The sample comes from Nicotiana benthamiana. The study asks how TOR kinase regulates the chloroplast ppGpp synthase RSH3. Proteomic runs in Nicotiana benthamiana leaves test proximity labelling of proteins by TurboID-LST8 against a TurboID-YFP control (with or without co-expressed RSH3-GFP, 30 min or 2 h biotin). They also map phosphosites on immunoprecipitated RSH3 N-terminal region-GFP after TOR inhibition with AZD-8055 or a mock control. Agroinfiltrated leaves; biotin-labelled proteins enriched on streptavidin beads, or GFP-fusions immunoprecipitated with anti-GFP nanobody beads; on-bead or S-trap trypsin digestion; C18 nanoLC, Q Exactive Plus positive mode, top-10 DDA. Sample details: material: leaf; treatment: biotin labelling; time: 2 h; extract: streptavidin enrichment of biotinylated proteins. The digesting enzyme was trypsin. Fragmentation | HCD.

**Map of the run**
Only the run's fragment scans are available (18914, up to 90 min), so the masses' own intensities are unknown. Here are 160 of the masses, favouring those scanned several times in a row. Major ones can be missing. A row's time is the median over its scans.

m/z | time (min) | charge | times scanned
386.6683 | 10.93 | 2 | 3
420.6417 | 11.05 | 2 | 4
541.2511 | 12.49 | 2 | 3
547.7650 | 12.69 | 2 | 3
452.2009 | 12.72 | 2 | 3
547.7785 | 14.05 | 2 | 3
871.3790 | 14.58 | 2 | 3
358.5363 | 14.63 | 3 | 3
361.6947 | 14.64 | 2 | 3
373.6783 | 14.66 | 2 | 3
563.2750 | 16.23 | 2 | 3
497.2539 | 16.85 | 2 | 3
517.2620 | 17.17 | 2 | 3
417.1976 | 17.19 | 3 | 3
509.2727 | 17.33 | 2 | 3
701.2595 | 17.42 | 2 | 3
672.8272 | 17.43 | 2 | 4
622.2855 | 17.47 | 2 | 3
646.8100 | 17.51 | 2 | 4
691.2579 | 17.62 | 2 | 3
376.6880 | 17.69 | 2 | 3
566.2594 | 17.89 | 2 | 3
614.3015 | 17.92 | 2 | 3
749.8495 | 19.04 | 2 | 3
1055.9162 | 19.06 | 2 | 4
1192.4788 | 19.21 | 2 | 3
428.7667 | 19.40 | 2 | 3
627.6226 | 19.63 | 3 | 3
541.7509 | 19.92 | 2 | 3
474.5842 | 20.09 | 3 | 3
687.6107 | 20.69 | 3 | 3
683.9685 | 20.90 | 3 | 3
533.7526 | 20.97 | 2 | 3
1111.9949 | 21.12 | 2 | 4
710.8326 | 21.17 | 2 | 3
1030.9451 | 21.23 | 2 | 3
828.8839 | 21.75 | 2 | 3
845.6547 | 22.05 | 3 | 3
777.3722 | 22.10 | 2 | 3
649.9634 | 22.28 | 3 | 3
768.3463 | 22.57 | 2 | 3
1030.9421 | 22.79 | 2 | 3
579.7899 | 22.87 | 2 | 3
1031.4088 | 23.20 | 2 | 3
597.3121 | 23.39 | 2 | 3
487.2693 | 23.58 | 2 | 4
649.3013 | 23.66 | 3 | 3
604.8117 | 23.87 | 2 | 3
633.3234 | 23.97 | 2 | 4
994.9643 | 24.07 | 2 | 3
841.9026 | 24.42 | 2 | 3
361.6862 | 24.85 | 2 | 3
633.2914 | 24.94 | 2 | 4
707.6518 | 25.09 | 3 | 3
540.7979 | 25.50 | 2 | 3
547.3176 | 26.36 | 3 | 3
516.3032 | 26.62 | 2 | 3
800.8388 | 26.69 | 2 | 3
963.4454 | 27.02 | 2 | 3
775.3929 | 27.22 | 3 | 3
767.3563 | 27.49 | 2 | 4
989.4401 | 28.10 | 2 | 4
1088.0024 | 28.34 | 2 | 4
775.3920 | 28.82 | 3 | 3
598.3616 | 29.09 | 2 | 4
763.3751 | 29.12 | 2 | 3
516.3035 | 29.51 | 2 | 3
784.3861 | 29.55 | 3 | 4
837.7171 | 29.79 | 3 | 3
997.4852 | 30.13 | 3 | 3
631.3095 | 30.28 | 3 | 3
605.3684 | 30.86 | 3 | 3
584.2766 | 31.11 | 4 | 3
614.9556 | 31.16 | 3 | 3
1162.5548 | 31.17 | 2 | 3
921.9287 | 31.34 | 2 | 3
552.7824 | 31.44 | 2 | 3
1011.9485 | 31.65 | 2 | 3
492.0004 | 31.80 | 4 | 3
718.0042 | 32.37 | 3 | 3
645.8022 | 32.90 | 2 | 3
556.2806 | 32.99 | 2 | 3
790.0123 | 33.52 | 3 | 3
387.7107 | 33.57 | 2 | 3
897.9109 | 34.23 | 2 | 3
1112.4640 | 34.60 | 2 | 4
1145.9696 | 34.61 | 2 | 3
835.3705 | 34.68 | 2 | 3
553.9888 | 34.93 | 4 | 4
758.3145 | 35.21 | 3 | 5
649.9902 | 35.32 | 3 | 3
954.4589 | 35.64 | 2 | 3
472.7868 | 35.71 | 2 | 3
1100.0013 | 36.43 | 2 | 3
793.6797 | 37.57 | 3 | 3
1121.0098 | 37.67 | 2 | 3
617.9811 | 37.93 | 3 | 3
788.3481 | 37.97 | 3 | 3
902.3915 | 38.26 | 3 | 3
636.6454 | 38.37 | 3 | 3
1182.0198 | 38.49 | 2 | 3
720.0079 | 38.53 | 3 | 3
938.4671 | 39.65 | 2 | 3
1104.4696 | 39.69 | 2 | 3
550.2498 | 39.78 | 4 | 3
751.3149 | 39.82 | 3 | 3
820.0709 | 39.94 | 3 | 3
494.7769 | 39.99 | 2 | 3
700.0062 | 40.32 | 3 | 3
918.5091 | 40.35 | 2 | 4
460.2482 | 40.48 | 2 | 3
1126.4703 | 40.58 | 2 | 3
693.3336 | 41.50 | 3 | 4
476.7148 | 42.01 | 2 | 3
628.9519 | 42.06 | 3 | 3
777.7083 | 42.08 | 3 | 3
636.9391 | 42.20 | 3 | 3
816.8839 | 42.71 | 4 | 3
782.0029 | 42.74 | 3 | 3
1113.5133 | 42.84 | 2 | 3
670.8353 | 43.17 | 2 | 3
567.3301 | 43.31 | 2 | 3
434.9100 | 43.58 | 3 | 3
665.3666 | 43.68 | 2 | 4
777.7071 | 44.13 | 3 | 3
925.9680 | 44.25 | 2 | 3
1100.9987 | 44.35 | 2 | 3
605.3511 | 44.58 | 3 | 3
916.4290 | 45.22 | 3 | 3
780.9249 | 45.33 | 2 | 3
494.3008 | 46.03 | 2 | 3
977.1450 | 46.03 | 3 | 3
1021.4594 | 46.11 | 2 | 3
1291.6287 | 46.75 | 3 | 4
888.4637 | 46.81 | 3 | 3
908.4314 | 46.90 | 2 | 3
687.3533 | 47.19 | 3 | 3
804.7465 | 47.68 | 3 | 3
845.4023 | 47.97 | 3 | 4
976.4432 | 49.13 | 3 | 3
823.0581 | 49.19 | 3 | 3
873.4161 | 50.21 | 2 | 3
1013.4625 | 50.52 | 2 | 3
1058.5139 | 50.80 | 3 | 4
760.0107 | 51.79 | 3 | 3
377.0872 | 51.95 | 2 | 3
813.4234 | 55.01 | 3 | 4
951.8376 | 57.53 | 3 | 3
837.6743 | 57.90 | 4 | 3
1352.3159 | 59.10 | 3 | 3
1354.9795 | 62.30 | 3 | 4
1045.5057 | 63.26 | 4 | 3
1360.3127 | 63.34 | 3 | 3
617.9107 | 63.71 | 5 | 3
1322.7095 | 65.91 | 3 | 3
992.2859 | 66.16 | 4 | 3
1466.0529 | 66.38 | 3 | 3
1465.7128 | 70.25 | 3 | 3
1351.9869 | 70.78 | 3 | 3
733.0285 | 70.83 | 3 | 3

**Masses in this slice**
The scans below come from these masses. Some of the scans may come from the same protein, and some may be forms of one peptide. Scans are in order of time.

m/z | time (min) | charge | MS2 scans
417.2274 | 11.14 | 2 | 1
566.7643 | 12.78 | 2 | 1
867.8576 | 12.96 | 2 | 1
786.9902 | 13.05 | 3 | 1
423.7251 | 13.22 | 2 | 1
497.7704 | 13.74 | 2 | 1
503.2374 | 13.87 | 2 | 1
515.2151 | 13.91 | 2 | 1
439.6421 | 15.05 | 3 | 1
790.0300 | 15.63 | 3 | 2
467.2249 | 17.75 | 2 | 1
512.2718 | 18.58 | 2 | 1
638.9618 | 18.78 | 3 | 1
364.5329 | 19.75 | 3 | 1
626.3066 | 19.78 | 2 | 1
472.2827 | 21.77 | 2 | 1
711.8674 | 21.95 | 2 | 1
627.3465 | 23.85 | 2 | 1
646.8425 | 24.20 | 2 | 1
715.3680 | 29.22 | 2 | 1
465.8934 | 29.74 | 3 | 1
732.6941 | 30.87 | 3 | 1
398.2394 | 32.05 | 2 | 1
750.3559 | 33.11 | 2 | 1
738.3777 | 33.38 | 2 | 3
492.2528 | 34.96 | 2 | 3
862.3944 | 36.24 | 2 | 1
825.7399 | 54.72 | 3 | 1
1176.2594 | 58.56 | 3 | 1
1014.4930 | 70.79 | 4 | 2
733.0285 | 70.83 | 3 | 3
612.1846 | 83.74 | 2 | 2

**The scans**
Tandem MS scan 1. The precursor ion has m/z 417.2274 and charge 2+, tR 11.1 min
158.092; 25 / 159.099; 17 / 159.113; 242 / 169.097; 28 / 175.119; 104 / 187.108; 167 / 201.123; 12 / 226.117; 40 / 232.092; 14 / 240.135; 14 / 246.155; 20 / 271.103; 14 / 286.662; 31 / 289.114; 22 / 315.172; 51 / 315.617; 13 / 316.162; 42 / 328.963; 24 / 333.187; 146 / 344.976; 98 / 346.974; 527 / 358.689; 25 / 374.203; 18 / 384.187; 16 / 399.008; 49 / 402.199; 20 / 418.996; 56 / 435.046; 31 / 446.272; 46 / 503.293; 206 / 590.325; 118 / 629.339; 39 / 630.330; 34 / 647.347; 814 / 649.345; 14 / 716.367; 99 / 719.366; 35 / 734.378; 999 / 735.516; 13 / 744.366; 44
Interpreted peaks: y1 +R = 175.119; y2 +A = 246.155; y3 +S = 333.187; y4 +I = 446.272; y5 +G = 503.293; y6 +S = 590.325; y7 +G = 647.347; y8 +S = 734.378; b2 +VS = 187.108; y1-17 = 158.092; y3-17 = 316.162; y6-18^2+ = 286.662; y7-18 = 629.339; y8-18 = 716.367; y8-18^2+ = 358.689; b2-18 = 169.097; b3-18 = 226.117; a2 = 159.113; internal IS = 201.123; internal SGS = 232.092; internal SGSG = 289.114
Potential peptides:
#1 VSGSGISAR [0.99]
Protein: 60S ribosomal protein L13a-4 (LOC104217057, A0A1U7VGN7, Nicotiana sylvestris)

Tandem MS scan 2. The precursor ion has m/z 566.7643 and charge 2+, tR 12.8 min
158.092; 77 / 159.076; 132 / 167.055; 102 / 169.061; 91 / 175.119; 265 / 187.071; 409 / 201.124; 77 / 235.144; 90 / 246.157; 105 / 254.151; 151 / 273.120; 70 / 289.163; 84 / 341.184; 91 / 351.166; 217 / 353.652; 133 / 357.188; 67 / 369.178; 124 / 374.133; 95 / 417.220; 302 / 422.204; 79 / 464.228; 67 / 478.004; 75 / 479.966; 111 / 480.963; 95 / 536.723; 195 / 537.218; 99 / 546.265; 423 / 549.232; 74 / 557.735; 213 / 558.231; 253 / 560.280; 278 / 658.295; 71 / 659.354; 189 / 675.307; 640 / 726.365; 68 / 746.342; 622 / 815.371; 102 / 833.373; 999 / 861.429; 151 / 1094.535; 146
Interpreted peaks: no ion series assigned
Potential peptides: none found

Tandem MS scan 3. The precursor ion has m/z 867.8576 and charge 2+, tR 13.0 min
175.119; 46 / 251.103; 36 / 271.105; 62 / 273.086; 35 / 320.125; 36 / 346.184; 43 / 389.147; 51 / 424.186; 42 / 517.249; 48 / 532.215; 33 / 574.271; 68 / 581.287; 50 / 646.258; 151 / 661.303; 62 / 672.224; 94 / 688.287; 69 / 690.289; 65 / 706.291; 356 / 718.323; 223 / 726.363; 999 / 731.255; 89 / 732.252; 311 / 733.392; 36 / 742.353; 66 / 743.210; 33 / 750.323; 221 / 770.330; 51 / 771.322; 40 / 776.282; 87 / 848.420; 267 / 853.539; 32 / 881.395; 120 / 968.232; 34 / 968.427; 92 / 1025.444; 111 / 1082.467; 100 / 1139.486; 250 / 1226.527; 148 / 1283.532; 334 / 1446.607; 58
Interpreted peaks: y1 +R = 175.119; y4 +GGG = 346.184; y7 +GGG = 517.249; y8 +G = 574.271; y9 +S = 661.303; y10 +G = 718.323; y11 +Y = 881.395; y12 +S = 968.427; y13 +G = 1025.444; y14 +G = 1082.467; y15 +G = 1139.486; y16 +S = 1226.527; y17 +G = 1283.532; y18 +Y = 1446.607; b4-18 = 271.105
Potential peptides:
#1 GGSSYGSGGGSYGSGGGGGGGR [0.99]
Protein: Keratin, type II cytoskeletal 1 (KRT1, P04264, Homo sapiens) (or a close relative), a common contaminant

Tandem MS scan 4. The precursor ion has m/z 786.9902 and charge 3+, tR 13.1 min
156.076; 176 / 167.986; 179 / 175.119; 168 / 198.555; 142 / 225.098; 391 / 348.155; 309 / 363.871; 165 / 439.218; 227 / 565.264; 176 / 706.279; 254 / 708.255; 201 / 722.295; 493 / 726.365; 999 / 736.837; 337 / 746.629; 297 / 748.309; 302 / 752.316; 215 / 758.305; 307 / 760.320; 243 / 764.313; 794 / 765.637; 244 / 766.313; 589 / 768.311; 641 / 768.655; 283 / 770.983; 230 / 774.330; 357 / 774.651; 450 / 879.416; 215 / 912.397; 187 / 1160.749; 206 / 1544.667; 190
Interpreted peaks: no ion series assigned
Potential peptides: not identified

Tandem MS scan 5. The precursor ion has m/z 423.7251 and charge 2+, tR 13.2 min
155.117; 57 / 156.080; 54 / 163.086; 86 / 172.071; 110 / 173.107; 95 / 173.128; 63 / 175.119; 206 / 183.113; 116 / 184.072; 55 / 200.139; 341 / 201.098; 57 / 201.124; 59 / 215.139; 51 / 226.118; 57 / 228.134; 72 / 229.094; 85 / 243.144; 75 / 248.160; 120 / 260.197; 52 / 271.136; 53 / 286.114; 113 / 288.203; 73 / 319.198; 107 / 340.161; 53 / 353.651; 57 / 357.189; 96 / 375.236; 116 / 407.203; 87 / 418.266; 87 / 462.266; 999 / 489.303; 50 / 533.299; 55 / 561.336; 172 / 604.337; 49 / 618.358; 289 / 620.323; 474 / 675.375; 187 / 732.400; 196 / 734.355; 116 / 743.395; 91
Interpreted peaks: y1 +R = 175.119; y2 +L = 288.203; y3 +S = 375.236; y4 +S = 462.266; y5 +V = 561.336; y6 +G = 618.358; y7 +G = 675.375; y8 +G = 732.400; b3 +GGG = 172.071; b4 +G = 229.094; b5 +G = 286.114; a4 = 201.098; internal SL-28 = 173.128; internal SL-18 = 183.113; internal SL = 201.124
Potential peptides:
#1 GGGGGVSSLR [0.99]
Protein: Keratin, type I cytoskeletal 10 (KRT10, P13645, Homo sapiens) (or a close relative), a common contaminant

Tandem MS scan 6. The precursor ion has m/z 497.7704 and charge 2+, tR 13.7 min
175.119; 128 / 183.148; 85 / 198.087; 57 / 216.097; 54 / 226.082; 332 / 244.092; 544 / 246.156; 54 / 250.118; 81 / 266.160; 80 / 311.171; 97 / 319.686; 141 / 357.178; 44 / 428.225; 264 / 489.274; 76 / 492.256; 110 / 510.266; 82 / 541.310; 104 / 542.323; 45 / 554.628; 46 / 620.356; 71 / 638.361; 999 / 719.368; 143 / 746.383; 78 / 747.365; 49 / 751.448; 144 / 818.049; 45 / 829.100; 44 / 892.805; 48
Interpreted peaks: y1 +R = 175.119; y4 +FST = 510.266; y5 +K = 638.361; y5^2+ = 319.686; y6 +L = 751.448; b2 +NE = 244.092; b3 +L = 357.178; b6 +KFS = 719.368; y4-18 = 492.256; y5-18 = 620.356; y5-17^2+ = 311.171; b2-18 = 226.082; a2 = 216.097
Potential peptides:
#1 NELKFSTR [0.99]
Protein: Uncharacterized protein LOC104215187 (LOC104215187, A0A1U7V4X5, Nicotiana sylvestris)

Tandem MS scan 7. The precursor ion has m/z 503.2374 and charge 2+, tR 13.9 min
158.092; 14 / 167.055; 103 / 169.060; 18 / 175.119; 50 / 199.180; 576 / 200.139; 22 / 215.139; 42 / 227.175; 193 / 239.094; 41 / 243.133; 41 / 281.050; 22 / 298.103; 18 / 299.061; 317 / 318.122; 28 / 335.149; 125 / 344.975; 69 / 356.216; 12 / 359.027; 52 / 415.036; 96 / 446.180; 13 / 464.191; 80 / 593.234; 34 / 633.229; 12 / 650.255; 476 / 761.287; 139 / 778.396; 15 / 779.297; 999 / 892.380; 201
Interpreted peaks: y1 +R = 175.119; y2 +C(+57.02) = 335.149; y3 +E = 464.191; y4 +E = 593.234; y5 +G = 650.255; y6 +E = 779.297; y7 +L = 892.380; b2 +LL = 227.175; b3 +E = 356.216; y1-17 = 158.092; y2-17 = 318.122; y3-18 = 446.180; y5-17 = 633.229; y6-18 = 761.287; a2 = 199.180; internal LE-28 = 215.139; internal LE = 243.133
Potential peptides:
#1 LLEGEEC(+57.02)R [0.99]
Protein: Keratin, type II cytoskeletal 2 epidermal (KRT2, P35908, Homo sapiens) (or a close relative), a common contaminant

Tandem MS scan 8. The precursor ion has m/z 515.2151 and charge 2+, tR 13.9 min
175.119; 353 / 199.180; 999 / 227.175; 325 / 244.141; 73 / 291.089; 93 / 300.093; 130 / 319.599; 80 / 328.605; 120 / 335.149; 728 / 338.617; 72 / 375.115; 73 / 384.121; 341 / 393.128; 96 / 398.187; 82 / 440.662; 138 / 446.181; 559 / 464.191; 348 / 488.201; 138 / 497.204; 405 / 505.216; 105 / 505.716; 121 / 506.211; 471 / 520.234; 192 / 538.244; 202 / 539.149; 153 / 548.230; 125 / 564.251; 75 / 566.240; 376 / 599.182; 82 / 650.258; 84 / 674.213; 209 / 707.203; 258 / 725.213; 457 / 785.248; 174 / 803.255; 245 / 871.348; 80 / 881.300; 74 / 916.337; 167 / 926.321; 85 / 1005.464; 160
Against scan 7, the neutral mass is about 23.96 Da heavier. Recurring here: scan 7's b2, y1, y2 and y3. Moved by the same mass: scan 7's y5 to 674.213, y6 to 803.255, y7 to 916.337.
Interpreted peaks: y1 +R = 175.119; y2 +C(+57.02) = 335.149; y3 +E = 464.191; y5 +GE(+23.96) = 674.213; y6 +E = 803.255; y7 +L = 916.337; b2 +LL = 227.175; b5 +EGE(+23.96) = 566.240; y3-18 = 446.181; y4-18 = 599.182; y4-18^2+ = 300.093; y5-18^2+ = 328.605; y6-18 = 785.248; y6-18^2+ = 393.128; b5-18 = 548.230; a2 = 199.180; a5 = 538.244; precursor-18^2+ = 506.211
Potential peptides:
#1 LLEGEEC(+57.02)R with an aluminium ion in place of three protons (+23.958 Da); the site is not settled [0.90]
Protein: Keratin, type II cytoskeletal 2 epidermal (KRT2, P35908, Homo sapiens) (or a close relative), a common contaminant

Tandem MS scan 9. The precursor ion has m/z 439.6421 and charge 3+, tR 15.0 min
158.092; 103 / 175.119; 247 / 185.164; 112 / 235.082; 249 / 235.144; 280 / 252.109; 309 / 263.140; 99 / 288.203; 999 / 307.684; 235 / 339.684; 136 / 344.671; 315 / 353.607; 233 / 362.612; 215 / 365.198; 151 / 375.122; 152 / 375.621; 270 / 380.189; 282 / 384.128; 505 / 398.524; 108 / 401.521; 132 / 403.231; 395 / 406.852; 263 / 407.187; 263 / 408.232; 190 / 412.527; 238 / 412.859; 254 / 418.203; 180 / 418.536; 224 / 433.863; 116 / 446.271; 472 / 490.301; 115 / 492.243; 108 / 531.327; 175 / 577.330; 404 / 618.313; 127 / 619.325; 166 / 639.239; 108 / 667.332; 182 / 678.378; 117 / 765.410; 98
Interpreted peaks: no ion series assigned
Potential peptides: not identified

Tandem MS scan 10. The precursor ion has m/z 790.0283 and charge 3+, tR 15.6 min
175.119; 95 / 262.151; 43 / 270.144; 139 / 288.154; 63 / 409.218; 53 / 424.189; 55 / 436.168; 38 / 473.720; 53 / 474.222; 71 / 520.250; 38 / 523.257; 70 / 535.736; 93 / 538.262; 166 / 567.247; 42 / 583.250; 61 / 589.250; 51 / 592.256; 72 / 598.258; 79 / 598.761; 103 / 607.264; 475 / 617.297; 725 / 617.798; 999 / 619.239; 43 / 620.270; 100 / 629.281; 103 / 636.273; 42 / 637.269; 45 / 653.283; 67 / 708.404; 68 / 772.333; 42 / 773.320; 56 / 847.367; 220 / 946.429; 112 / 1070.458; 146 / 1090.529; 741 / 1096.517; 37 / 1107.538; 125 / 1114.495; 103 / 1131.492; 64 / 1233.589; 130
Interpreted peaks: y1 +R = 175.119; y4 +SPD = 474.222; y5 +D = 589.250; y10 = 1090.529; b7 = 629.281
Potential peptides:
#1 AQVGGSEC(+57.02)GTELSISSTLDSPDR via the M+2 peak [0.50]
#2 AQ(+0.98)VGGSEC(+57.02)GTELSISSTLDSPDR via the M+1 peak [0.05]
#3 other [0.45]
Protein: Protein IQ-DOMAIN 32 (LOC104244931, A0A1U7Y9Y8, Nicotiana sylvestris), if the peptide is right

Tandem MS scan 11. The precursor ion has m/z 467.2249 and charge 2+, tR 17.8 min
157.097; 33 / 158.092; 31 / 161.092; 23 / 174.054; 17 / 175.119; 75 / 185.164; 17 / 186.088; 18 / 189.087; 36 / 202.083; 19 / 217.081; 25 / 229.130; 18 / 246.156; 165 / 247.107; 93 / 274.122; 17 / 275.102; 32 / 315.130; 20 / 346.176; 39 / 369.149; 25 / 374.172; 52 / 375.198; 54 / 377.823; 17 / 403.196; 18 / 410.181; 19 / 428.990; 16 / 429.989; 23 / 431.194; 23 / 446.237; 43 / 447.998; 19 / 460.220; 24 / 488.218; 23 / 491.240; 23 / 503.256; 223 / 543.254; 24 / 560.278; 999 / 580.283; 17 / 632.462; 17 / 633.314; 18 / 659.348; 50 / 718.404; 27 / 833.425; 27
Interpreted peaks: y1 +R = 175.119; y4 +PSS = 446.237; y5 +G = 503.256; y6 +G = 560.278; b2 +TS = 189.087; b4 +QG = 374.172; b5 +G = 431.194; b6 +G = 488.218; y1-17 = 158.092; y6-17 = 543.254; a2 = 161.092; a5 = 403.196; internal QG = 186.088
Potential peptides:
#1 TSQGGGPSSR [0.90]
Protein: CBS domain-containing protein CBSCBSPB5-like (LOC104222767, A0A1U7VX48, Nicotiana sylvestris)

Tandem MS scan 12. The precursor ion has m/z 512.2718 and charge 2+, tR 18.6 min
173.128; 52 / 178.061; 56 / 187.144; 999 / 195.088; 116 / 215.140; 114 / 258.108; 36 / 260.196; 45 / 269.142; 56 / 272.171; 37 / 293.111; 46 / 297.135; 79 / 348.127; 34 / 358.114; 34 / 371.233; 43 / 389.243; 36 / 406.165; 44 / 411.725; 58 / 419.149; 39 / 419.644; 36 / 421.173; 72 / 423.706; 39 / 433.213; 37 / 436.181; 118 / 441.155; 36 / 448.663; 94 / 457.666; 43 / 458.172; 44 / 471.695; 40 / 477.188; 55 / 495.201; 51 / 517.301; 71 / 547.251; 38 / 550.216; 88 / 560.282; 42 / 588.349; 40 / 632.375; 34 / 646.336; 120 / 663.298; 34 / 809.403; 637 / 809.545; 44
Interpreted peaks: y2 +LK = 260.196; y3 +E = 389.243; y4 +Q = 517.301; y5 +E = 646.336; y6 +Y = 809.403; b2 +TI = 215.140; y3-18 = 371.233; a2 = 187.144; internal EQ = 258.108; internal YE = 293.111; internal YEQ = 421.173; internal YEQE = 550.216
Potential peptides:
#1 TIYEQELK [0.80]
#2 other [0.20]

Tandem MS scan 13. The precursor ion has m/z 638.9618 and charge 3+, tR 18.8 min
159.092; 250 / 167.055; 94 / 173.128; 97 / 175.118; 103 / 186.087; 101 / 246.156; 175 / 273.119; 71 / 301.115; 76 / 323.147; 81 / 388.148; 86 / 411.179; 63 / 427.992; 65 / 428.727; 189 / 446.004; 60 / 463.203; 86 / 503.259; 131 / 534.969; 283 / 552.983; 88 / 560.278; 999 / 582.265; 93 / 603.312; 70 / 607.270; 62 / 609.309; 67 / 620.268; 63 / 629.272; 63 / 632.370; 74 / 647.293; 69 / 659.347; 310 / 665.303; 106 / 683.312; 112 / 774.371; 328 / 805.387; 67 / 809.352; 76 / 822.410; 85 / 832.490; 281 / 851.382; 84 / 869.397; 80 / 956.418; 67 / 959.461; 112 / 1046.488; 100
Interpreted peaks: y1 +R = 175.118; y2 +A = 246.156; y5 +GAE = 503.259; y6 +G = 560.278; y7 +V = 659.347; y8 +D = 774.371; y10 +GQ = 959.461; y11 +S = 1046.488; b2 +NA = 186.087; b3 +H = 323.147; b6 +SAT = 582.265; b7 +T = 683.312; b8 +W = 869.397; b9 +S = 956.418; b5-18 = 463.203; b7-18 = 665.303; b8-18 = 851.382; internal SGQ = 273.119; internal GQD = 301.115; internal SGQD = 388.148; imm W = 159.092
Potential peptides:
#1 NAHSATTWSGQDVGGAEAR [0.75]
#2 other [0.25]

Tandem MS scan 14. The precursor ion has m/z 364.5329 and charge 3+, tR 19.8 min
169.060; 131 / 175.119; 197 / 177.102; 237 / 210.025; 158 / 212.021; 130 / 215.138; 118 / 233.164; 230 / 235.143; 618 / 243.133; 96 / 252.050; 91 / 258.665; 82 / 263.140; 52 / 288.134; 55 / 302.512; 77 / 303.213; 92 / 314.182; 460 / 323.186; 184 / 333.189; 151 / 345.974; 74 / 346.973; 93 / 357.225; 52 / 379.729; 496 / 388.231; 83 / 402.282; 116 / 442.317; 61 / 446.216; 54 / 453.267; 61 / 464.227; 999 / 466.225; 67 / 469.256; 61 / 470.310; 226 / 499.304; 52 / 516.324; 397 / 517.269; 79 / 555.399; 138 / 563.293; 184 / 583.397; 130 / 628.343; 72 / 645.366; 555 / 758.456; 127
Interpreted peaks: y2 +RK = 303.213; y3 +V = 402.282; y4 +N = 516.324; y4^2+ = 258.665; y5 +E = 645.366; y5^2+ = 323.186; y6 +I = 758.456; y6^2+ = 379.729; y7^2+ +F = 453.267; y7^3+ = 302.512; y5-17 = 628.343; y5-18^2+ = 314.182; b2-18 = 169.060
Potential peptides:
#1 EGFIENVRK [0.99]
Protein: Small ribosomal subunit protein uS8c (rps8, Q3C1M0, Nicotiana sylvestris)

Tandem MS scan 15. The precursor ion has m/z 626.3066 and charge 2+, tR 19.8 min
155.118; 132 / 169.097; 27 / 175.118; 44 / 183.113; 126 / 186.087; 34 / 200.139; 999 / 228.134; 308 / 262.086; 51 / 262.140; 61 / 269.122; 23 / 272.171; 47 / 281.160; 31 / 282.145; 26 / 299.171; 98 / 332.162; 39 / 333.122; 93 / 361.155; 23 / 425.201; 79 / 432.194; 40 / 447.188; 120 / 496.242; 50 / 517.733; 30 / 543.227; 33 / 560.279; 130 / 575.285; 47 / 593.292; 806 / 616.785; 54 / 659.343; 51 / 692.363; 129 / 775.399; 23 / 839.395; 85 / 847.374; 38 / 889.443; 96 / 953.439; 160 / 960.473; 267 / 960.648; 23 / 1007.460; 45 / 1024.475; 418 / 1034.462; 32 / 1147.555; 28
Interpreted peaks: y2 +DK = 262.140; y3 +Y = 425.201; y4 +A = 496.242; y5 +P = 593.292; y6 +V = 692.363; y7 +M(+15.99) = 839.395; y8 +N = 953.439; y9 +A = 1024.475; b2 +NI = 228.134; b3 +A = 299.171; y5-18 = 575.285; y7-64 = 775.399; y8-64 = 889.443; y9-64 = 960.473; y10-18^2+ = 560.279; b3-18 = 281.160; b3-17 = 282.145; b5-17 = 543.227; a2 = 200.139; internal PA = 169.097; internal AN = 186.087; internal NM(+15.99) = 262.086; internal PAY = 332.162; internal ANM(+15.99) = 333.122; internal NM(+15.99)V = 361.155; internal ANM(+15.99)V = 432.194; internal PAYD = 447.188
Potential peptides:
#1 NIANM(+15.99)VPAYDK [0.99]
Protein: Carbonic anhydrase, chloroplastic (P27141, Nicotiana tabacum)

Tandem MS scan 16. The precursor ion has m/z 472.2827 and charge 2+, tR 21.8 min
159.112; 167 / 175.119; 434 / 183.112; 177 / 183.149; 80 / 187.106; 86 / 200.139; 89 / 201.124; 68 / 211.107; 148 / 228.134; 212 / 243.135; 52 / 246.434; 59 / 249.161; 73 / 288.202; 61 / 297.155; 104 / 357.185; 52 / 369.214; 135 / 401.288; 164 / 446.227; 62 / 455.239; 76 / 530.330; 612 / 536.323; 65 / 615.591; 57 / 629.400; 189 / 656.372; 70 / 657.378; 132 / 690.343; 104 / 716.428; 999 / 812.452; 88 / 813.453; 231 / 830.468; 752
Interpreted peaks: y1 +R = 175.119; y2 +I = 288.202; y3 +L = 401.288; y4 +E = 530.330; y5 +V = 629.400; y6 +S = 716.428; y7 +N = 830.468; b2 +IN = 228.134; b6 = 656.372; y7-18 = 812.452; y7-17 = 813.453; b2-17 = 211.107; b3-18 = 297.155; a2 = 200.139; internal SV-28 = 159.112; internal SV = 187.106; internal EL = 243.135
Potential peptides:
#1 INSVELIR [0.99]
Protein: TOM1-like protein 2 (LOC107817777, A0A1S4CDB0, Nicotiana tabacum)

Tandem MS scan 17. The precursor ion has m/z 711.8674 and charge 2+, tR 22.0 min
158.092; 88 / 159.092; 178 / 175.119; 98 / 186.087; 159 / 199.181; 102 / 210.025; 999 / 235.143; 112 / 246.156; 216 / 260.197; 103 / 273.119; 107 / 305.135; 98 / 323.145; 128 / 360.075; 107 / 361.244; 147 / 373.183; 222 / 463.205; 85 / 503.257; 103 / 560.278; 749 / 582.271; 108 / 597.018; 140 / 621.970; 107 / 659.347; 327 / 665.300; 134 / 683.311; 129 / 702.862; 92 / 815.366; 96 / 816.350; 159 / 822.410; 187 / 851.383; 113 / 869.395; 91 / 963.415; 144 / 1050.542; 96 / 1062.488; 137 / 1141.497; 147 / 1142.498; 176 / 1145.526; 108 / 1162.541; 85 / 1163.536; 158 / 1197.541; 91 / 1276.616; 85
Interpreted peaks: y2 +IK = 260.197; y3 +T = 361.244; y9 = 1050.542; b3 +RTN(+0.98) = 373.183; b7 = 816.350; b8 +F = 963.415; b9 +V = 1062.488; b10 +T = 1163.536; b10^2+ = 582.271; b11 +I = 1276.616; b10-18 = 1145.526; precursor-18^2+ = 702.862
Potential peptides:
#1 RTN(+0.98)AENEFVTIK [0.90]
Protein: Keratin, type II cytoskeletal 1 (KRT1, P04264, Homo sapiens) (or a close relative), a common contaminant

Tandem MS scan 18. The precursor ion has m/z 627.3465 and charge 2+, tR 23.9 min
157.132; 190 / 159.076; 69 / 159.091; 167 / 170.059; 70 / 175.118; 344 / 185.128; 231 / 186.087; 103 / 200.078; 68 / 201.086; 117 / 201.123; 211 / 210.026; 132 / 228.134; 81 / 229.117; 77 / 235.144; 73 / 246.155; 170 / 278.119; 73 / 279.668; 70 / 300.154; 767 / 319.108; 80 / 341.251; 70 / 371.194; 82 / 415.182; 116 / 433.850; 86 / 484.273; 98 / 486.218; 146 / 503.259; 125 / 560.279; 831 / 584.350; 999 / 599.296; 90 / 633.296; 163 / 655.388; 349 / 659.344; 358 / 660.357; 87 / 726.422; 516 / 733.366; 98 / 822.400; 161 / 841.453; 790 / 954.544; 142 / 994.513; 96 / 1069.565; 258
Interpreted peaks: y1 +R = 175.118; y2 +A = 246.155; y6 = 584.350; y7 +A = 655.388; y8 +A = 726.422; y9 +D = 841.453; y10 +L = 954.544; y11 +D = 1069.565; b2 +LA = 185.128; b3 +D = 300.154; b6 +LDA = 599.296; a2 = 157.132; internal DL-28 = 201.123; internal DL = 229.117; internal LDAA = 371.194; internal ADLD = 415.182
Potential peptides:
#1 LADLDAAPAAVAR [0.99]
Protein: a variant or close relative of Phosphoenolpyruvate carboxylase (LOC107825450, A0A1S4D398, Nicotiana tabacum)

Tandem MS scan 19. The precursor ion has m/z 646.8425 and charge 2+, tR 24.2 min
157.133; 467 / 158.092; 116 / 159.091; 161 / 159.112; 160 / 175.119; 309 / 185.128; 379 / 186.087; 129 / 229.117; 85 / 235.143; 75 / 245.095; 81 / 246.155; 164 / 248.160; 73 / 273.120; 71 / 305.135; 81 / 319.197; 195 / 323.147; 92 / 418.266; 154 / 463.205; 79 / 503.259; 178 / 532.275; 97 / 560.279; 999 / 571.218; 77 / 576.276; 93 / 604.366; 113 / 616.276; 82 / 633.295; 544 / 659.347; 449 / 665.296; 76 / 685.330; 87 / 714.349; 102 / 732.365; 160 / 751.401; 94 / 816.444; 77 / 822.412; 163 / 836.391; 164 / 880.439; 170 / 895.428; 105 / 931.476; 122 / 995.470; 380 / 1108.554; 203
Interpreted peaks: y2 +TK = 248.160; y3 +A = 319.197; y4 +V = 418.266; y6 +SV = 604.366; y7 +M(+15.99) = 751.401; y8 +E = 880.439; y9 +D = 995.470; y10 +L = 1108.554; b2 +AL = 185.128; y8-64 = 816.444; y9-64 = 931.476; a2 = 157.133
Potential peptides:
#1 ALLDEM(+15.99)SVVATK [0.99]
Protein: Phosphoenolpyruvate carboxylase (LOC107825450, A0A1S4D398, Nicotiana tabacum)

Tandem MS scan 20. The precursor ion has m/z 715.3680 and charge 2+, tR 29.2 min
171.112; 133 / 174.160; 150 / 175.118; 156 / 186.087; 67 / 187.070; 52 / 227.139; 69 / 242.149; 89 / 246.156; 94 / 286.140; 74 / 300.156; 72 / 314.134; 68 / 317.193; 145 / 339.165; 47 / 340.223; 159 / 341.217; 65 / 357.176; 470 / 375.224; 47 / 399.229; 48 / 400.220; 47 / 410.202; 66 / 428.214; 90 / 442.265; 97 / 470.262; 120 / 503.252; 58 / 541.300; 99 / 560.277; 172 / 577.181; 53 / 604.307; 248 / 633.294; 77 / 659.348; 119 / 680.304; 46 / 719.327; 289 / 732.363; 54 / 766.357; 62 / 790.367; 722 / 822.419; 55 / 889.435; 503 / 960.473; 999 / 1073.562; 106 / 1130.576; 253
Interpreted peaks: y1 +R = 175.118; y2 +A = 246.156; y3 +A = 317.193; y6 +ATD = 604.307; y7 +D = 719.327; y8 +A = 790.367; y9 +V = 889.435; y10 +A = 960.473; y11 +I = 1073.562; y12 +G = 1130.576; b2 +AD = 187.070; b3 +I = 300.156; b4 +G = 357.176; b5 +I = 470.262; b6 +A = 541.300; b4-18 = 339.165; a5 = 442.265; internal IG = 171.112; internal GIA = 242.149; internal DIG = 286.140; internal GIAV = 341.217
Potential peptides:
#1 ADIGIAVADATDAAR [0.99]
Protein: Plasma membrane ATPase (LOC104244523, A0A1U7YHG3, Nicotiana sylvestris)

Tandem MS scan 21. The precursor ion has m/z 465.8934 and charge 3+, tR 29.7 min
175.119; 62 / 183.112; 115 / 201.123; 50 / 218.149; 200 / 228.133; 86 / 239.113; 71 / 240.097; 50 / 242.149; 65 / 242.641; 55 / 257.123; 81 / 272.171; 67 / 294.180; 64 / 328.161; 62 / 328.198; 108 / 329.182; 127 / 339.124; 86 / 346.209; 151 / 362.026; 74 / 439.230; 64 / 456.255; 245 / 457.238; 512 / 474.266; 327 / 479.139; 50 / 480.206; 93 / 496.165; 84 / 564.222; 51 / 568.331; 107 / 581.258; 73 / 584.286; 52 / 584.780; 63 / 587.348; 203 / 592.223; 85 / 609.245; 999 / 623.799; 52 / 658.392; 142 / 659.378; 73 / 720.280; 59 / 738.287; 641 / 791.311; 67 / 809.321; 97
Interpreted peaks: y2 +AK = 218.149; y3 +Q = 346.209; y4 +Q = 474.266; y5 +L = 587.348; y5^2+ = 294.180; y6 +A = 658.392; y10^2+ = 584.780; b2 +LN = 228.133; b4 +D(+23.96)L = 480.206; b5 +E = 609.245; b6 +E = 738.287; b7 +A = 809.321; y2-17 = 201.123; y3-18 = 328.198; y3-17 = 329.182; y4-18 = 456.255; y4-17 = 457.238; b5-17 = 592.223; b6-18 = 720.280; b7-18 = 791.311; a3 = 339.124; internal LQ = 242.149; internal QQ = 257.123; internal QQA = 328.161; internal ND(+23.96)LE = 496.165
Potential peptides:
#1 LNDLEEALQQAK plus an aluminium ion in place of three protons (+23.958 Da), site not determined [0.90]
Protein: Keratin, type II cytoskeletal 2 epidermal (KRT2, P35908, Homo sapiens) (or a close relative), a common contaminant

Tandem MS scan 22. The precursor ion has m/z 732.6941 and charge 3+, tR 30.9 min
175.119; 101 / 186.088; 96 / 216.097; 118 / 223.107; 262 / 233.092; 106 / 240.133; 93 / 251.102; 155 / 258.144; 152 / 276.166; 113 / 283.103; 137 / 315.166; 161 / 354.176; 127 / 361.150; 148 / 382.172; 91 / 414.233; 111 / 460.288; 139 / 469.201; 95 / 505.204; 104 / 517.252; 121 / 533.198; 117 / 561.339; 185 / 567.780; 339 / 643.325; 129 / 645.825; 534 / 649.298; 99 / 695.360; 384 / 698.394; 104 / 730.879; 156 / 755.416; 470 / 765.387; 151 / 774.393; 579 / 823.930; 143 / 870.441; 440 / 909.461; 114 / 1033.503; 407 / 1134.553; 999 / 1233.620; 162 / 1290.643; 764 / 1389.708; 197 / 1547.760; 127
Interpreted peaks: no ion series assigned
Potential peptides: no confident match

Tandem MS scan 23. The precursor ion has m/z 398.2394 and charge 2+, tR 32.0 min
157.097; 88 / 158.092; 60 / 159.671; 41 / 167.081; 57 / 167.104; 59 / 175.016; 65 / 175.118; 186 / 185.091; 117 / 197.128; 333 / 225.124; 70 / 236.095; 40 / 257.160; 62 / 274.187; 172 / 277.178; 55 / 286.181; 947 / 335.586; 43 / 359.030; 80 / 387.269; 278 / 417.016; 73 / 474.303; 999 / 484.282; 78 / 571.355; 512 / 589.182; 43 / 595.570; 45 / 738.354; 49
Interpreted peaks: y1 +R = 175.118; y2 +V = 274.187; y3 +I = 387.269; y4 +S = 474.303; y5 +P = 571.355; y5^2+ = 286.181; b2 +(-17.03)-QL = 225.124; y1-17 = 158.092; y2-17 = 257.160; y5-18^2+ = 277.178; a2 = 197.128; internal PS-28 = 157.097; internal PS-18 = 167.081; internal PS = 185.091
Potential peptides:
#1 (-17.03)-QLPSIVR [0.99]
Protein: Large ribosomal subunit protein eL15-like (LOC107763095, A0AC58TUN3, Nicotiana tabacum)

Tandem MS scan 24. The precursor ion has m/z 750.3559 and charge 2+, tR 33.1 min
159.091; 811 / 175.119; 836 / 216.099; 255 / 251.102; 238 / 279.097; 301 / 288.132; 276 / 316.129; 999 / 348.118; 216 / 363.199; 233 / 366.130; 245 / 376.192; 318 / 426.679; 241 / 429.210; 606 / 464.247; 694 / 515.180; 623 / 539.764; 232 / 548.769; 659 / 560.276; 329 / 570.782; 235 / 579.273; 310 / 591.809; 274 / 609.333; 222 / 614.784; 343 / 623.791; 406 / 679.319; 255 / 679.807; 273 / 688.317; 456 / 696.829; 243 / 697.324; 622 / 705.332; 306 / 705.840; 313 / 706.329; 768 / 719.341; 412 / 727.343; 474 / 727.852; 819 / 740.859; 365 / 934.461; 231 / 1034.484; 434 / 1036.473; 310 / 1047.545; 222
Interpreted peaks: y1 +R = 175.119; y3 +ST = 363.199; y4 +T = 464.247; y5 +D = 579.273; y8 +QQV = 934.461; y9 +L = 1047.545; b8 = 1036.473; imm W = 159.091
Potential peptides:
#1 WELLQQVDTSTR with an aluminium ion in place of three protons (+23.958 Da) (unlocalised) [0.90]
Protein: Keratin, type II cytoskeletal 1 (KRT1, P04264, Homo sapiens) (or a close relative), a common contaminant

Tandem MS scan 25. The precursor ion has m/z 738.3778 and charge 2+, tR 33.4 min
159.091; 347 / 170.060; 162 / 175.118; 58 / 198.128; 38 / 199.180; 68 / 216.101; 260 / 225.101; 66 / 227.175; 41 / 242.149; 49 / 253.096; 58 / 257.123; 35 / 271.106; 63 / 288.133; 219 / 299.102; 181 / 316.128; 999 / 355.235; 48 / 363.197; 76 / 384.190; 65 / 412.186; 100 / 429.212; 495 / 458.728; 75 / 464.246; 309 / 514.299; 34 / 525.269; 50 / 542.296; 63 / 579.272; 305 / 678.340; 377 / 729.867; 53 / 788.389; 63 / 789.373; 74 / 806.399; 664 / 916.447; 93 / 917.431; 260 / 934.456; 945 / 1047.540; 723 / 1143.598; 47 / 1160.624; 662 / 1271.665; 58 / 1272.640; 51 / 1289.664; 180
Relative to scan 24, this peptide measures about 23.96 Da lighter. Shared peaks include that scan's y1, y3, y4, y5, y8 and y9.
Interpreted peaks: y1 +R = 175.118; y3 +ST = 363.197; y4 +T = 464.246; y5 +D = 579.272; y6 +V = 678.340; y7 +Q = 806.399; y8 +Q = 934.456; y9 +L = 1047.540; y10 +L = 1160.624; y11 +E = 1289.664; b2 +WE = 316.128; b3 +L = 429.212; b4 +L = 542.296; y7-18 = 788.389; y7-17 = 789.373; y8-18 = 916.447; y8-17 = 917.431; y8-18^2+ = 458.728; y10-17 = 1143.598; y11-18 = 1271.665; y11-17 = 1272.640; a2 = 288.133; a4 = 514.299; precursor-17^2+ = 729.867; internal LL-28 = 199.180; internal LL = 227.175; internal LQ = 242.149; internal QQ = 257.123; internal LLQ = 355.235; imm W = 159.091
Potential peptides:
#1 WELLQQVDTSTR [0.99]
Protein: Keratin, type II cytoskeletal 1 (KRT1, P04264, Homo sapiens) (or a close relative), a common contaminant

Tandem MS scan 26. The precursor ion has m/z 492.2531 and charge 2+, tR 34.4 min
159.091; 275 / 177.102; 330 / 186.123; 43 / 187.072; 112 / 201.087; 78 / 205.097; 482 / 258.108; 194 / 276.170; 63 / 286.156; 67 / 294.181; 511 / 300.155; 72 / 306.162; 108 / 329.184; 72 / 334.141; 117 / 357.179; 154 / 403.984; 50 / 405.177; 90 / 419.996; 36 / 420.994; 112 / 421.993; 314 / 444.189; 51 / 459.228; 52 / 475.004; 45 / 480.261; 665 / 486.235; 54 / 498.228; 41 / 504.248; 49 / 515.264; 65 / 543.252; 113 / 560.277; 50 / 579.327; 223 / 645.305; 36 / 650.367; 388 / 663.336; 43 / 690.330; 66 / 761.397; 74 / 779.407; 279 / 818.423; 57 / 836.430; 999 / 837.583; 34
Interpreted peaks: y2 +FK = 294.181; y3 +W = 480.261; y4 +V = 579.327; y5 +A = 650.367; y6 +E = 779.407; y7 +G = 836.430; b2 +FG = 205.097; b3 +E = 334.141; b4 +A = 405.177; b5 +V = 504.248; b6 +W = 690.330; y2-18 = 276.170; y6-18 = 761.397; y7-18 = 818.423; b5-18 = 486.235; a2 = 177.102; internal GE = 187.072; internal EA = 201.087; internal GEA = 258.108; internal VW = 286.156; internal EAV = 300.155; internal GEAV = 357.179; imm W = 159.091
Potential peptides:
#1 FGEAVWFK [0.99]
Protein: Chlorophyll a-b binding protein 21, chloroplastic (CAB21, P27493, Nicotiana tabacum) (or a close relative)

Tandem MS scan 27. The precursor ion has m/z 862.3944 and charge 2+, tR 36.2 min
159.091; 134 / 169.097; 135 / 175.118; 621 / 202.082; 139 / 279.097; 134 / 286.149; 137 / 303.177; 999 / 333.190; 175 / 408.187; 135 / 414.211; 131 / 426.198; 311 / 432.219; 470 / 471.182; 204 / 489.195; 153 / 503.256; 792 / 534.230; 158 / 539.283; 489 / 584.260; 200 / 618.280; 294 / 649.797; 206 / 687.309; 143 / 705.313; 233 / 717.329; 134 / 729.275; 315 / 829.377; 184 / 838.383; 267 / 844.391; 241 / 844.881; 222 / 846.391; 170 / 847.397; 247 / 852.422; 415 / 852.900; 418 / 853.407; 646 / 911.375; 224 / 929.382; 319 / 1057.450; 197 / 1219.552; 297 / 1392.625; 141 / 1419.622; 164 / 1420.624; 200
Interpreted peaks: no ion series assigned
Potential peptides: no peptide assigned

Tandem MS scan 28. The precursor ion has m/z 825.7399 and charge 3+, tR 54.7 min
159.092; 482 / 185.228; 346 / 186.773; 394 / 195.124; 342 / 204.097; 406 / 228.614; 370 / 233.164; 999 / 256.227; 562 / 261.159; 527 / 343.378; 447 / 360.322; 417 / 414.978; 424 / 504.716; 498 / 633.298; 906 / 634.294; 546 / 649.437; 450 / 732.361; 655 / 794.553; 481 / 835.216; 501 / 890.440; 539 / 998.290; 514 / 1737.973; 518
Interpreted peaks: no ion series assigned
Potential peptides: unknown

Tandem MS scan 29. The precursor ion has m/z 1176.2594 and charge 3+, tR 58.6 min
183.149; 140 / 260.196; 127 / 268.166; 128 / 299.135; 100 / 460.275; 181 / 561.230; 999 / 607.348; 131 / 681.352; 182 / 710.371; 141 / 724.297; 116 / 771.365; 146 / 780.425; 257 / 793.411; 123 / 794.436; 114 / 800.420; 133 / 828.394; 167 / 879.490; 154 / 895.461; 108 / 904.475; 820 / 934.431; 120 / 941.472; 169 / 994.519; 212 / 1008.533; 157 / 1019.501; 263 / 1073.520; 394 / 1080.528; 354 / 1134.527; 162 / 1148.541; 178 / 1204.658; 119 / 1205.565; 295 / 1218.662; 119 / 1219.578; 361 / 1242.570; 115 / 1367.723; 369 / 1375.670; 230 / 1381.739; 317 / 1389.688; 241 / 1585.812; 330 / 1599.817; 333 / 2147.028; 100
Interpreted peaks: no ion series assigned
Potential peptides: unassigned

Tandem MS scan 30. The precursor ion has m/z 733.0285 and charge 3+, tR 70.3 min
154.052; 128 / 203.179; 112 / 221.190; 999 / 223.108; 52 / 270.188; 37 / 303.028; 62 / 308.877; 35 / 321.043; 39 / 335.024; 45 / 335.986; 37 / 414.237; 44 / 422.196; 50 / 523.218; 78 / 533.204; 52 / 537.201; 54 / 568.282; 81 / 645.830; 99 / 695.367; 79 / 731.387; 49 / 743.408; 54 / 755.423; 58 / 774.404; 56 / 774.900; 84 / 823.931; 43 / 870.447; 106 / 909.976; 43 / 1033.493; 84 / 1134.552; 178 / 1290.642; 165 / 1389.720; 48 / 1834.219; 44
Interpreted peaks: y11 = 1290.642; y11^2+ = 645.830; y12 +V = 1389.720; y12^2+ = 695.367; y14^2+ +QE = 823.931
Potential peptides:
#1 LNSSM(+15.99)QEVPNVIWANSFSR via the M+2 peak [0.35]
#2 other [0.65]
Protein: Uncharacterized protein LOC142180091 (LOC142180091, A0AC58UCB8, Nicotiana tabacum), if the peptide is right

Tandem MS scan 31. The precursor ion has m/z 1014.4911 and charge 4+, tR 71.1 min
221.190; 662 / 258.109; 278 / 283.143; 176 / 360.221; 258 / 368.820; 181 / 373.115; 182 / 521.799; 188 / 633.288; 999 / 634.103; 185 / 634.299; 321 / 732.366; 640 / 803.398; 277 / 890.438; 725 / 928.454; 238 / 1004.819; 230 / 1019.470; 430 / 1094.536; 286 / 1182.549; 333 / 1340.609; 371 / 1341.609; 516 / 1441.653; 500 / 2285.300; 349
Interpreted peaks: no ion series assigned
Potential peptides: unassigned

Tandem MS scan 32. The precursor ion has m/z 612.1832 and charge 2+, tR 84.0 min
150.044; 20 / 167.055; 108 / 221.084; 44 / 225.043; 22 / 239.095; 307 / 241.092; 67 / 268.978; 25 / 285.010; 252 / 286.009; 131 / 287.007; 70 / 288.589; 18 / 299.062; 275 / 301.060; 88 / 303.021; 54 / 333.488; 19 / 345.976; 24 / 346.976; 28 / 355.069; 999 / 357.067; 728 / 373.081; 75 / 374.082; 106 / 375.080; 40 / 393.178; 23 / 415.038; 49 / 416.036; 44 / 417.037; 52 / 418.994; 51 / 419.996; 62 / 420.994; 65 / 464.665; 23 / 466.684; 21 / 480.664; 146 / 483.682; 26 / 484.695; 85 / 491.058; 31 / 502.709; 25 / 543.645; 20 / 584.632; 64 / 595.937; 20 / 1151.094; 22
Interpreted peaks: no ion series assigned
Potential peptides: no peptide assigned

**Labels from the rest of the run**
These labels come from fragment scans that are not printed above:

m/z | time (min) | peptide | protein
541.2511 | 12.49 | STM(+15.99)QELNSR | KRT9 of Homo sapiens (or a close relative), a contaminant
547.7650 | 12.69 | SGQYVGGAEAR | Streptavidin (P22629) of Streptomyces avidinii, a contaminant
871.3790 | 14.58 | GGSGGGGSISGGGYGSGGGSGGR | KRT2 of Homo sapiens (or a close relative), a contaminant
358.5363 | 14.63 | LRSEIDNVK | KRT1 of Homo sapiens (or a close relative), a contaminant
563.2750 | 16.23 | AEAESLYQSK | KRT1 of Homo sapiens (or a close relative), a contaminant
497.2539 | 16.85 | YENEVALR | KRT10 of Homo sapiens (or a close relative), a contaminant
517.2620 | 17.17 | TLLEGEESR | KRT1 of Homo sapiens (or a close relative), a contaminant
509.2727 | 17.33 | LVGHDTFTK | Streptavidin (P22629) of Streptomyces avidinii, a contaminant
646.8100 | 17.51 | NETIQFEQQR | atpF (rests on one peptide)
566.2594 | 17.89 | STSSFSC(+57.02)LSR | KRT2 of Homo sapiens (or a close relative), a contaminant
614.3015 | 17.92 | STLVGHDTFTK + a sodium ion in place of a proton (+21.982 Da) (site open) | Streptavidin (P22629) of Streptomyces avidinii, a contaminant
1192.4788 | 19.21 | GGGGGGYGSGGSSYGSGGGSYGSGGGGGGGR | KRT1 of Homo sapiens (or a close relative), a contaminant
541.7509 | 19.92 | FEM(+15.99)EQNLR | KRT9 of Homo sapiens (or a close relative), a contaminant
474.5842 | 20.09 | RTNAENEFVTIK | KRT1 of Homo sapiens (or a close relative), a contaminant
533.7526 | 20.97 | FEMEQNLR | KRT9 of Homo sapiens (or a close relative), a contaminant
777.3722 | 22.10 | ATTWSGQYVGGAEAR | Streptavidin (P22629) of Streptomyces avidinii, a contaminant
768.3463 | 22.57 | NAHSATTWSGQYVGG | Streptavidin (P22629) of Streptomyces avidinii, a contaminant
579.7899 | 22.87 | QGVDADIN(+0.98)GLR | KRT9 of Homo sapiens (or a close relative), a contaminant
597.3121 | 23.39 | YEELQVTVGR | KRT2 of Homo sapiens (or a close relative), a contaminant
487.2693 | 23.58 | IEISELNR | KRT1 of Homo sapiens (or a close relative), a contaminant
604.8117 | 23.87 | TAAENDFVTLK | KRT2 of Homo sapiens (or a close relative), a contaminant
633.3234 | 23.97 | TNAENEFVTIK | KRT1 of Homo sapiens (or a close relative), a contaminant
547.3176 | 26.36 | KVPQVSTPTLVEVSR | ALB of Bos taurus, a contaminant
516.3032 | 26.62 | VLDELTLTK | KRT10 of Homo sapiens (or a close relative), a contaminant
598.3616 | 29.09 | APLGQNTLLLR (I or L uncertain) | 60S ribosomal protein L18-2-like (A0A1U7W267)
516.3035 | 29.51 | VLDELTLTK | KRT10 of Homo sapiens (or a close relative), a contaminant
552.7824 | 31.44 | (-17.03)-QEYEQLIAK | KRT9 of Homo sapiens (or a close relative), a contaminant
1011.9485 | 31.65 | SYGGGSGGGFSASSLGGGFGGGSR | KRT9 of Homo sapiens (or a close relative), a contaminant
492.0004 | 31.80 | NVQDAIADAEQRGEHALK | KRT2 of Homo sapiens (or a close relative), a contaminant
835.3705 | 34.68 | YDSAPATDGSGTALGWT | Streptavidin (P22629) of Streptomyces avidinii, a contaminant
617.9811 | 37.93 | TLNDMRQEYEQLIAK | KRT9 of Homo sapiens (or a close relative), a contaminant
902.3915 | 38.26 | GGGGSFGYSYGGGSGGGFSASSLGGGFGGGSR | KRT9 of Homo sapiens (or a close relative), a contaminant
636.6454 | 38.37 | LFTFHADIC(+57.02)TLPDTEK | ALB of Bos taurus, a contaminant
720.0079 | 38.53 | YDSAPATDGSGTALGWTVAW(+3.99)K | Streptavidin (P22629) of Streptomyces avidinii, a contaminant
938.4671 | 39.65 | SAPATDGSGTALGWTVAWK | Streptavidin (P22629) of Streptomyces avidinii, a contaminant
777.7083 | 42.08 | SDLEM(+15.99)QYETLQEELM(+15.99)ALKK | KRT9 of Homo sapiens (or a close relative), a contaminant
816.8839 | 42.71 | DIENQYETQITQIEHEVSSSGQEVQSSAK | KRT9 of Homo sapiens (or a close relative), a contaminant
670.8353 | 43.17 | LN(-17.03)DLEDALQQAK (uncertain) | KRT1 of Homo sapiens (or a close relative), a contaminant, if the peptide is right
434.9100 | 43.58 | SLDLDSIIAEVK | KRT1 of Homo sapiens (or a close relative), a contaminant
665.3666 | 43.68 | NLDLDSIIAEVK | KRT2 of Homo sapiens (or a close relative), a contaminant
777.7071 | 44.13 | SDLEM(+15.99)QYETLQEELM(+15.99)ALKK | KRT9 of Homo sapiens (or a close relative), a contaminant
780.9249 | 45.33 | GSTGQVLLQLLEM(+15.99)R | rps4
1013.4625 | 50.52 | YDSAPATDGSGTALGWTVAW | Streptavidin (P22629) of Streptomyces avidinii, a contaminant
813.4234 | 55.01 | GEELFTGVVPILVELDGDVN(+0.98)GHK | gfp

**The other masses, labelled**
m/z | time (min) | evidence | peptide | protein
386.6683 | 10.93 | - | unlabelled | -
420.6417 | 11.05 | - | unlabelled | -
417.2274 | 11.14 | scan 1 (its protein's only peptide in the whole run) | VSGSGISAR | 60S ribosomal protein L13a-4 (A0A1U7VGN7) (rests on one peptide)
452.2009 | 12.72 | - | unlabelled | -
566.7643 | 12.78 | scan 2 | unlabelled | -
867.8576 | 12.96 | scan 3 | GGSSYGSGGGSYGSGGGGGGGR | KRT1 of Homo sapiens (or a close relative), a contaminant
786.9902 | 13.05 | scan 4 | unlabelled | -
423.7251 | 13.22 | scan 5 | GGGGGVSSLR | KRT10 of Homo sapiens (or a close relative), a contaminant
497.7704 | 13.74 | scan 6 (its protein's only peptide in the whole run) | NELKFSTR | Uncharacterized protein LOC104215187 (A0A1U7V4X5) (rests on one peptide)
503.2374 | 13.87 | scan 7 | LLEGEEC(+57.02)R | KRT2 of Homo sapiens (or a close relative), a contaminant
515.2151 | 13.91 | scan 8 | LLEGEEC(+57.02)R + an aluminium ion in place of three protons (+23.958 Da) (site open) | KRT2 of Homo sapiens (or a close relative), a contaminant
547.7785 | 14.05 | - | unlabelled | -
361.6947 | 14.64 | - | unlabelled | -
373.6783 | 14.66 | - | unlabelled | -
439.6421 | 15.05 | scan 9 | unlabelled | -
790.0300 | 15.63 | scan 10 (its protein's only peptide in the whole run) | AQVGGSEC(+57.02)GTELSISSTLDSPDR via the M+2 peak (uncertain) | Protein IQ-DOMAIN 32 (A0A1U7Y9Y8), if the peptide is right (rests on one peptide)
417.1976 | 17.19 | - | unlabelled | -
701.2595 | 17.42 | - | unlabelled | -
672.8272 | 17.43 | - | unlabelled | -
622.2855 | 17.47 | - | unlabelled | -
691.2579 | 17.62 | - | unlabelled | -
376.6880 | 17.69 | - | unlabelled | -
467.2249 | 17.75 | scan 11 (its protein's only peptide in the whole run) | TSQGGGPSSR | CBS domain-containing protein CBSCBSPB5-like (A0A1U7VX48) (rests on one peptide)
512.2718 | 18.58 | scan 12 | TIYEQELK (uncertain) | -
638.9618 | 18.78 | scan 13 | NAHSATTWSGQDVGGAEAR (uncertain) | -
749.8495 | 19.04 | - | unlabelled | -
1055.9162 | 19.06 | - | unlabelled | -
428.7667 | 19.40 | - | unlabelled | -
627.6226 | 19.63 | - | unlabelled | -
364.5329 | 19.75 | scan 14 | EGFIENVRK | rps8
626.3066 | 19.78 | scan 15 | NIANM(+15.99)VPAYDK | Carbonic anhydrase, chloroplastic (P27141)
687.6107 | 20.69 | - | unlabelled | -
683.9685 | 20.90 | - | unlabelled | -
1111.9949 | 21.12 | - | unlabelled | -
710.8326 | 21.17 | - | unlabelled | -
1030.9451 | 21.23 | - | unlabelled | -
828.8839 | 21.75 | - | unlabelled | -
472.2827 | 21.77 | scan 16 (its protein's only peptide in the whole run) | INSVELIR | TOM1-like protein 2 (A0A1S4CDB0) (rests on one peptide)
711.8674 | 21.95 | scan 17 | RTN(+0.98)AENEFVTIK | KRT1 of Homo sapiens (or a close relative), a contaminant
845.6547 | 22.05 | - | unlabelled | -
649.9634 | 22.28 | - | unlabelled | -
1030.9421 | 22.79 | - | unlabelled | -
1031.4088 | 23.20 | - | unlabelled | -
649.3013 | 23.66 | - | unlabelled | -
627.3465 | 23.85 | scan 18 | LADLDAAPAAVAR | a variant or close relative of Phosphoenolpyruvate carboxylase (A0A1S4D398)
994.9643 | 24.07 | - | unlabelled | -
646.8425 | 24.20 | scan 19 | ALLDEM(+15.99)SVVATK | Phosphoenolpyruvate carboxylase (A0A1S4D398)
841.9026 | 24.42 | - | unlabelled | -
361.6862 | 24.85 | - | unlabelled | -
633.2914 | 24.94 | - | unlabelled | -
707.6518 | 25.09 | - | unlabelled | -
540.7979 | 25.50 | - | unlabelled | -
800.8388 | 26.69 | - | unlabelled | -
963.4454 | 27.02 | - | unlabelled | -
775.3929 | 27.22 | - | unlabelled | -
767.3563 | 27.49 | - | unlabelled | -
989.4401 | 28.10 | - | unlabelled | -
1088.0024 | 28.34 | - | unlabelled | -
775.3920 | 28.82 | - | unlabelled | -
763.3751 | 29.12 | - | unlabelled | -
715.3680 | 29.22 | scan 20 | ADIGIAVADATDAAR | Plasma membrane ATPase (A0A1U7YHG3)
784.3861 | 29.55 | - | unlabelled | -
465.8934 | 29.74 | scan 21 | LNDLEEALQQAK, carrying an aluminium ion in place of three protons (+23.958 Da) at an undetermined site | KRT2 of Homo sapiens (or a close relative), a contaminant
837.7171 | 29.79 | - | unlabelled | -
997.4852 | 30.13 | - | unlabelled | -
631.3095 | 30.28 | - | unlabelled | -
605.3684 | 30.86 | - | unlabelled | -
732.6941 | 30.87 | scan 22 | unlabelled | -
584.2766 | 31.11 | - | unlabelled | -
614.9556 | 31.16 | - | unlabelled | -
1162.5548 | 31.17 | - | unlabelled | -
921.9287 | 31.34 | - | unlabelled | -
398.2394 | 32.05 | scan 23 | (-17.03)-QLPSIVR | Large ribosomal subunit protein eL15-like (A0AC58TUN3)
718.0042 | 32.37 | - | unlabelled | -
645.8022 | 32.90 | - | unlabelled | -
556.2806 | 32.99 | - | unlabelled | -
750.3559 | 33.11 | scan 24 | WELLQQVDTSTR and an aluminium ion in place of three protons (+23.958 Da), position not fixed by the fragments | KRT1 of Homo sapiens (or a close relative), a contaminant
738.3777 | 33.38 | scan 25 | WELLQQVDTSTR | KRT1 of Homo sapiens (or a close relative), a contaminant
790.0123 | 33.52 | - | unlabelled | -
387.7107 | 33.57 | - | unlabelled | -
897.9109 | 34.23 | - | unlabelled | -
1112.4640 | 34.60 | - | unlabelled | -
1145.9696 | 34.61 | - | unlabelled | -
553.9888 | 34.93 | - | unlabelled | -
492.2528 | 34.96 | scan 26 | FGEAVWFK | CAB21 (or a close relative)
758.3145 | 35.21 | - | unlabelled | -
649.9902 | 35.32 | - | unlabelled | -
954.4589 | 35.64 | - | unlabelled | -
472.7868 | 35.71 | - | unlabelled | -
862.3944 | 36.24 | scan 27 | unlabelled | -
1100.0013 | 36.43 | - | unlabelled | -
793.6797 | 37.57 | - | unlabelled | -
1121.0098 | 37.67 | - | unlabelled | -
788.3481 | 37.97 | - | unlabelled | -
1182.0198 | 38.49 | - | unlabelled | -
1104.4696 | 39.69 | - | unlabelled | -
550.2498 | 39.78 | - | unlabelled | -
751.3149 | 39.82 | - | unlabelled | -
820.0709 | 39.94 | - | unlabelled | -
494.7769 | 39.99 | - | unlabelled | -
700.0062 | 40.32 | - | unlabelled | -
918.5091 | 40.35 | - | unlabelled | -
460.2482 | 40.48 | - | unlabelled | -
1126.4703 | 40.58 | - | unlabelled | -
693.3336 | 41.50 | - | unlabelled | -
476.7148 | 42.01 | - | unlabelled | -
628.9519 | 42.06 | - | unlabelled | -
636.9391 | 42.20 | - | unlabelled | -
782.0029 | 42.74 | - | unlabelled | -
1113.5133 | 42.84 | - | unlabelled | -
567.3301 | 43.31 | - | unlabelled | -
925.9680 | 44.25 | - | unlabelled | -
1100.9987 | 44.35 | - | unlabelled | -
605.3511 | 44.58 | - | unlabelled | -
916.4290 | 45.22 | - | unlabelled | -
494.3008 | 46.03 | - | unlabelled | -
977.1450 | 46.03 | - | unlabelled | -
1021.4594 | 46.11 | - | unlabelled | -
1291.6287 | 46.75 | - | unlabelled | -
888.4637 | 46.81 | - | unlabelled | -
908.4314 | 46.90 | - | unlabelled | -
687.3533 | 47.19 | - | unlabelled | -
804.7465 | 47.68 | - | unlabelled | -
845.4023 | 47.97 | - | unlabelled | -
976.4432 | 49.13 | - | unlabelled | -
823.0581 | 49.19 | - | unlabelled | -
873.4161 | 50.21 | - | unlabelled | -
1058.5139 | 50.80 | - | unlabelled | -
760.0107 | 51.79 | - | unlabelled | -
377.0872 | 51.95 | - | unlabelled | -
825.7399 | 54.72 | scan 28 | unlabelled | -
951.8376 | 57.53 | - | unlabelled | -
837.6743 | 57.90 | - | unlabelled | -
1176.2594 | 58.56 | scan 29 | unlabelled | -
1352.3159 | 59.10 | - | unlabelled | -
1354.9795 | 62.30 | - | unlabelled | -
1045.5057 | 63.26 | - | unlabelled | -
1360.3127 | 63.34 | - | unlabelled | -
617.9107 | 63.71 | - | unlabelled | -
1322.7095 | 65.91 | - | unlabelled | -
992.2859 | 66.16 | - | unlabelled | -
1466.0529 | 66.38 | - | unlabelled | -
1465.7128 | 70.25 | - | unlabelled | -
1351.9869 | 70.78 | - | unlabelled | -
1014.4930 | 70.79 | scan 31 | unlabelled | -
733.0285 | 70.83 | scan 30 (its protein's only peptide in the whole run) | LNSSM(+15.99)QEVPNVIWANSFSR via the M+2 peak (only a guess) | Uncharacterized protein LOC142180091 (A0AC58UCB8), if the peptide is right (rests on one peptide)
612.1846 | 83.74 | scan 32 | unlabelled | -

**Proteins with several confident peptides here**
- Scans 3, 17, 24 and 25: 3 peptides of Keratin, type II cytoskeletal 1 (KRT1, P04264, Homo sapiens), a common contaminant. These scans cover residues 212-223, 277-288 and 528-549 of its 644 residues.
- Scans 7, 8 and 21: 2 peptides of Keratin, type II cytoskeletal 2 epidermal (KRT2, P35908, Homo sapiens), a common contaminant. These scans cover residues 442-453 and 483-490 of its 639 residues.
- Scans 18 and 19: 2 peptides of Phosphoenolpyruvate carboxylase (LOC107825450, A0A1S4D398, Nicotiana tabacum) or of its close relatives.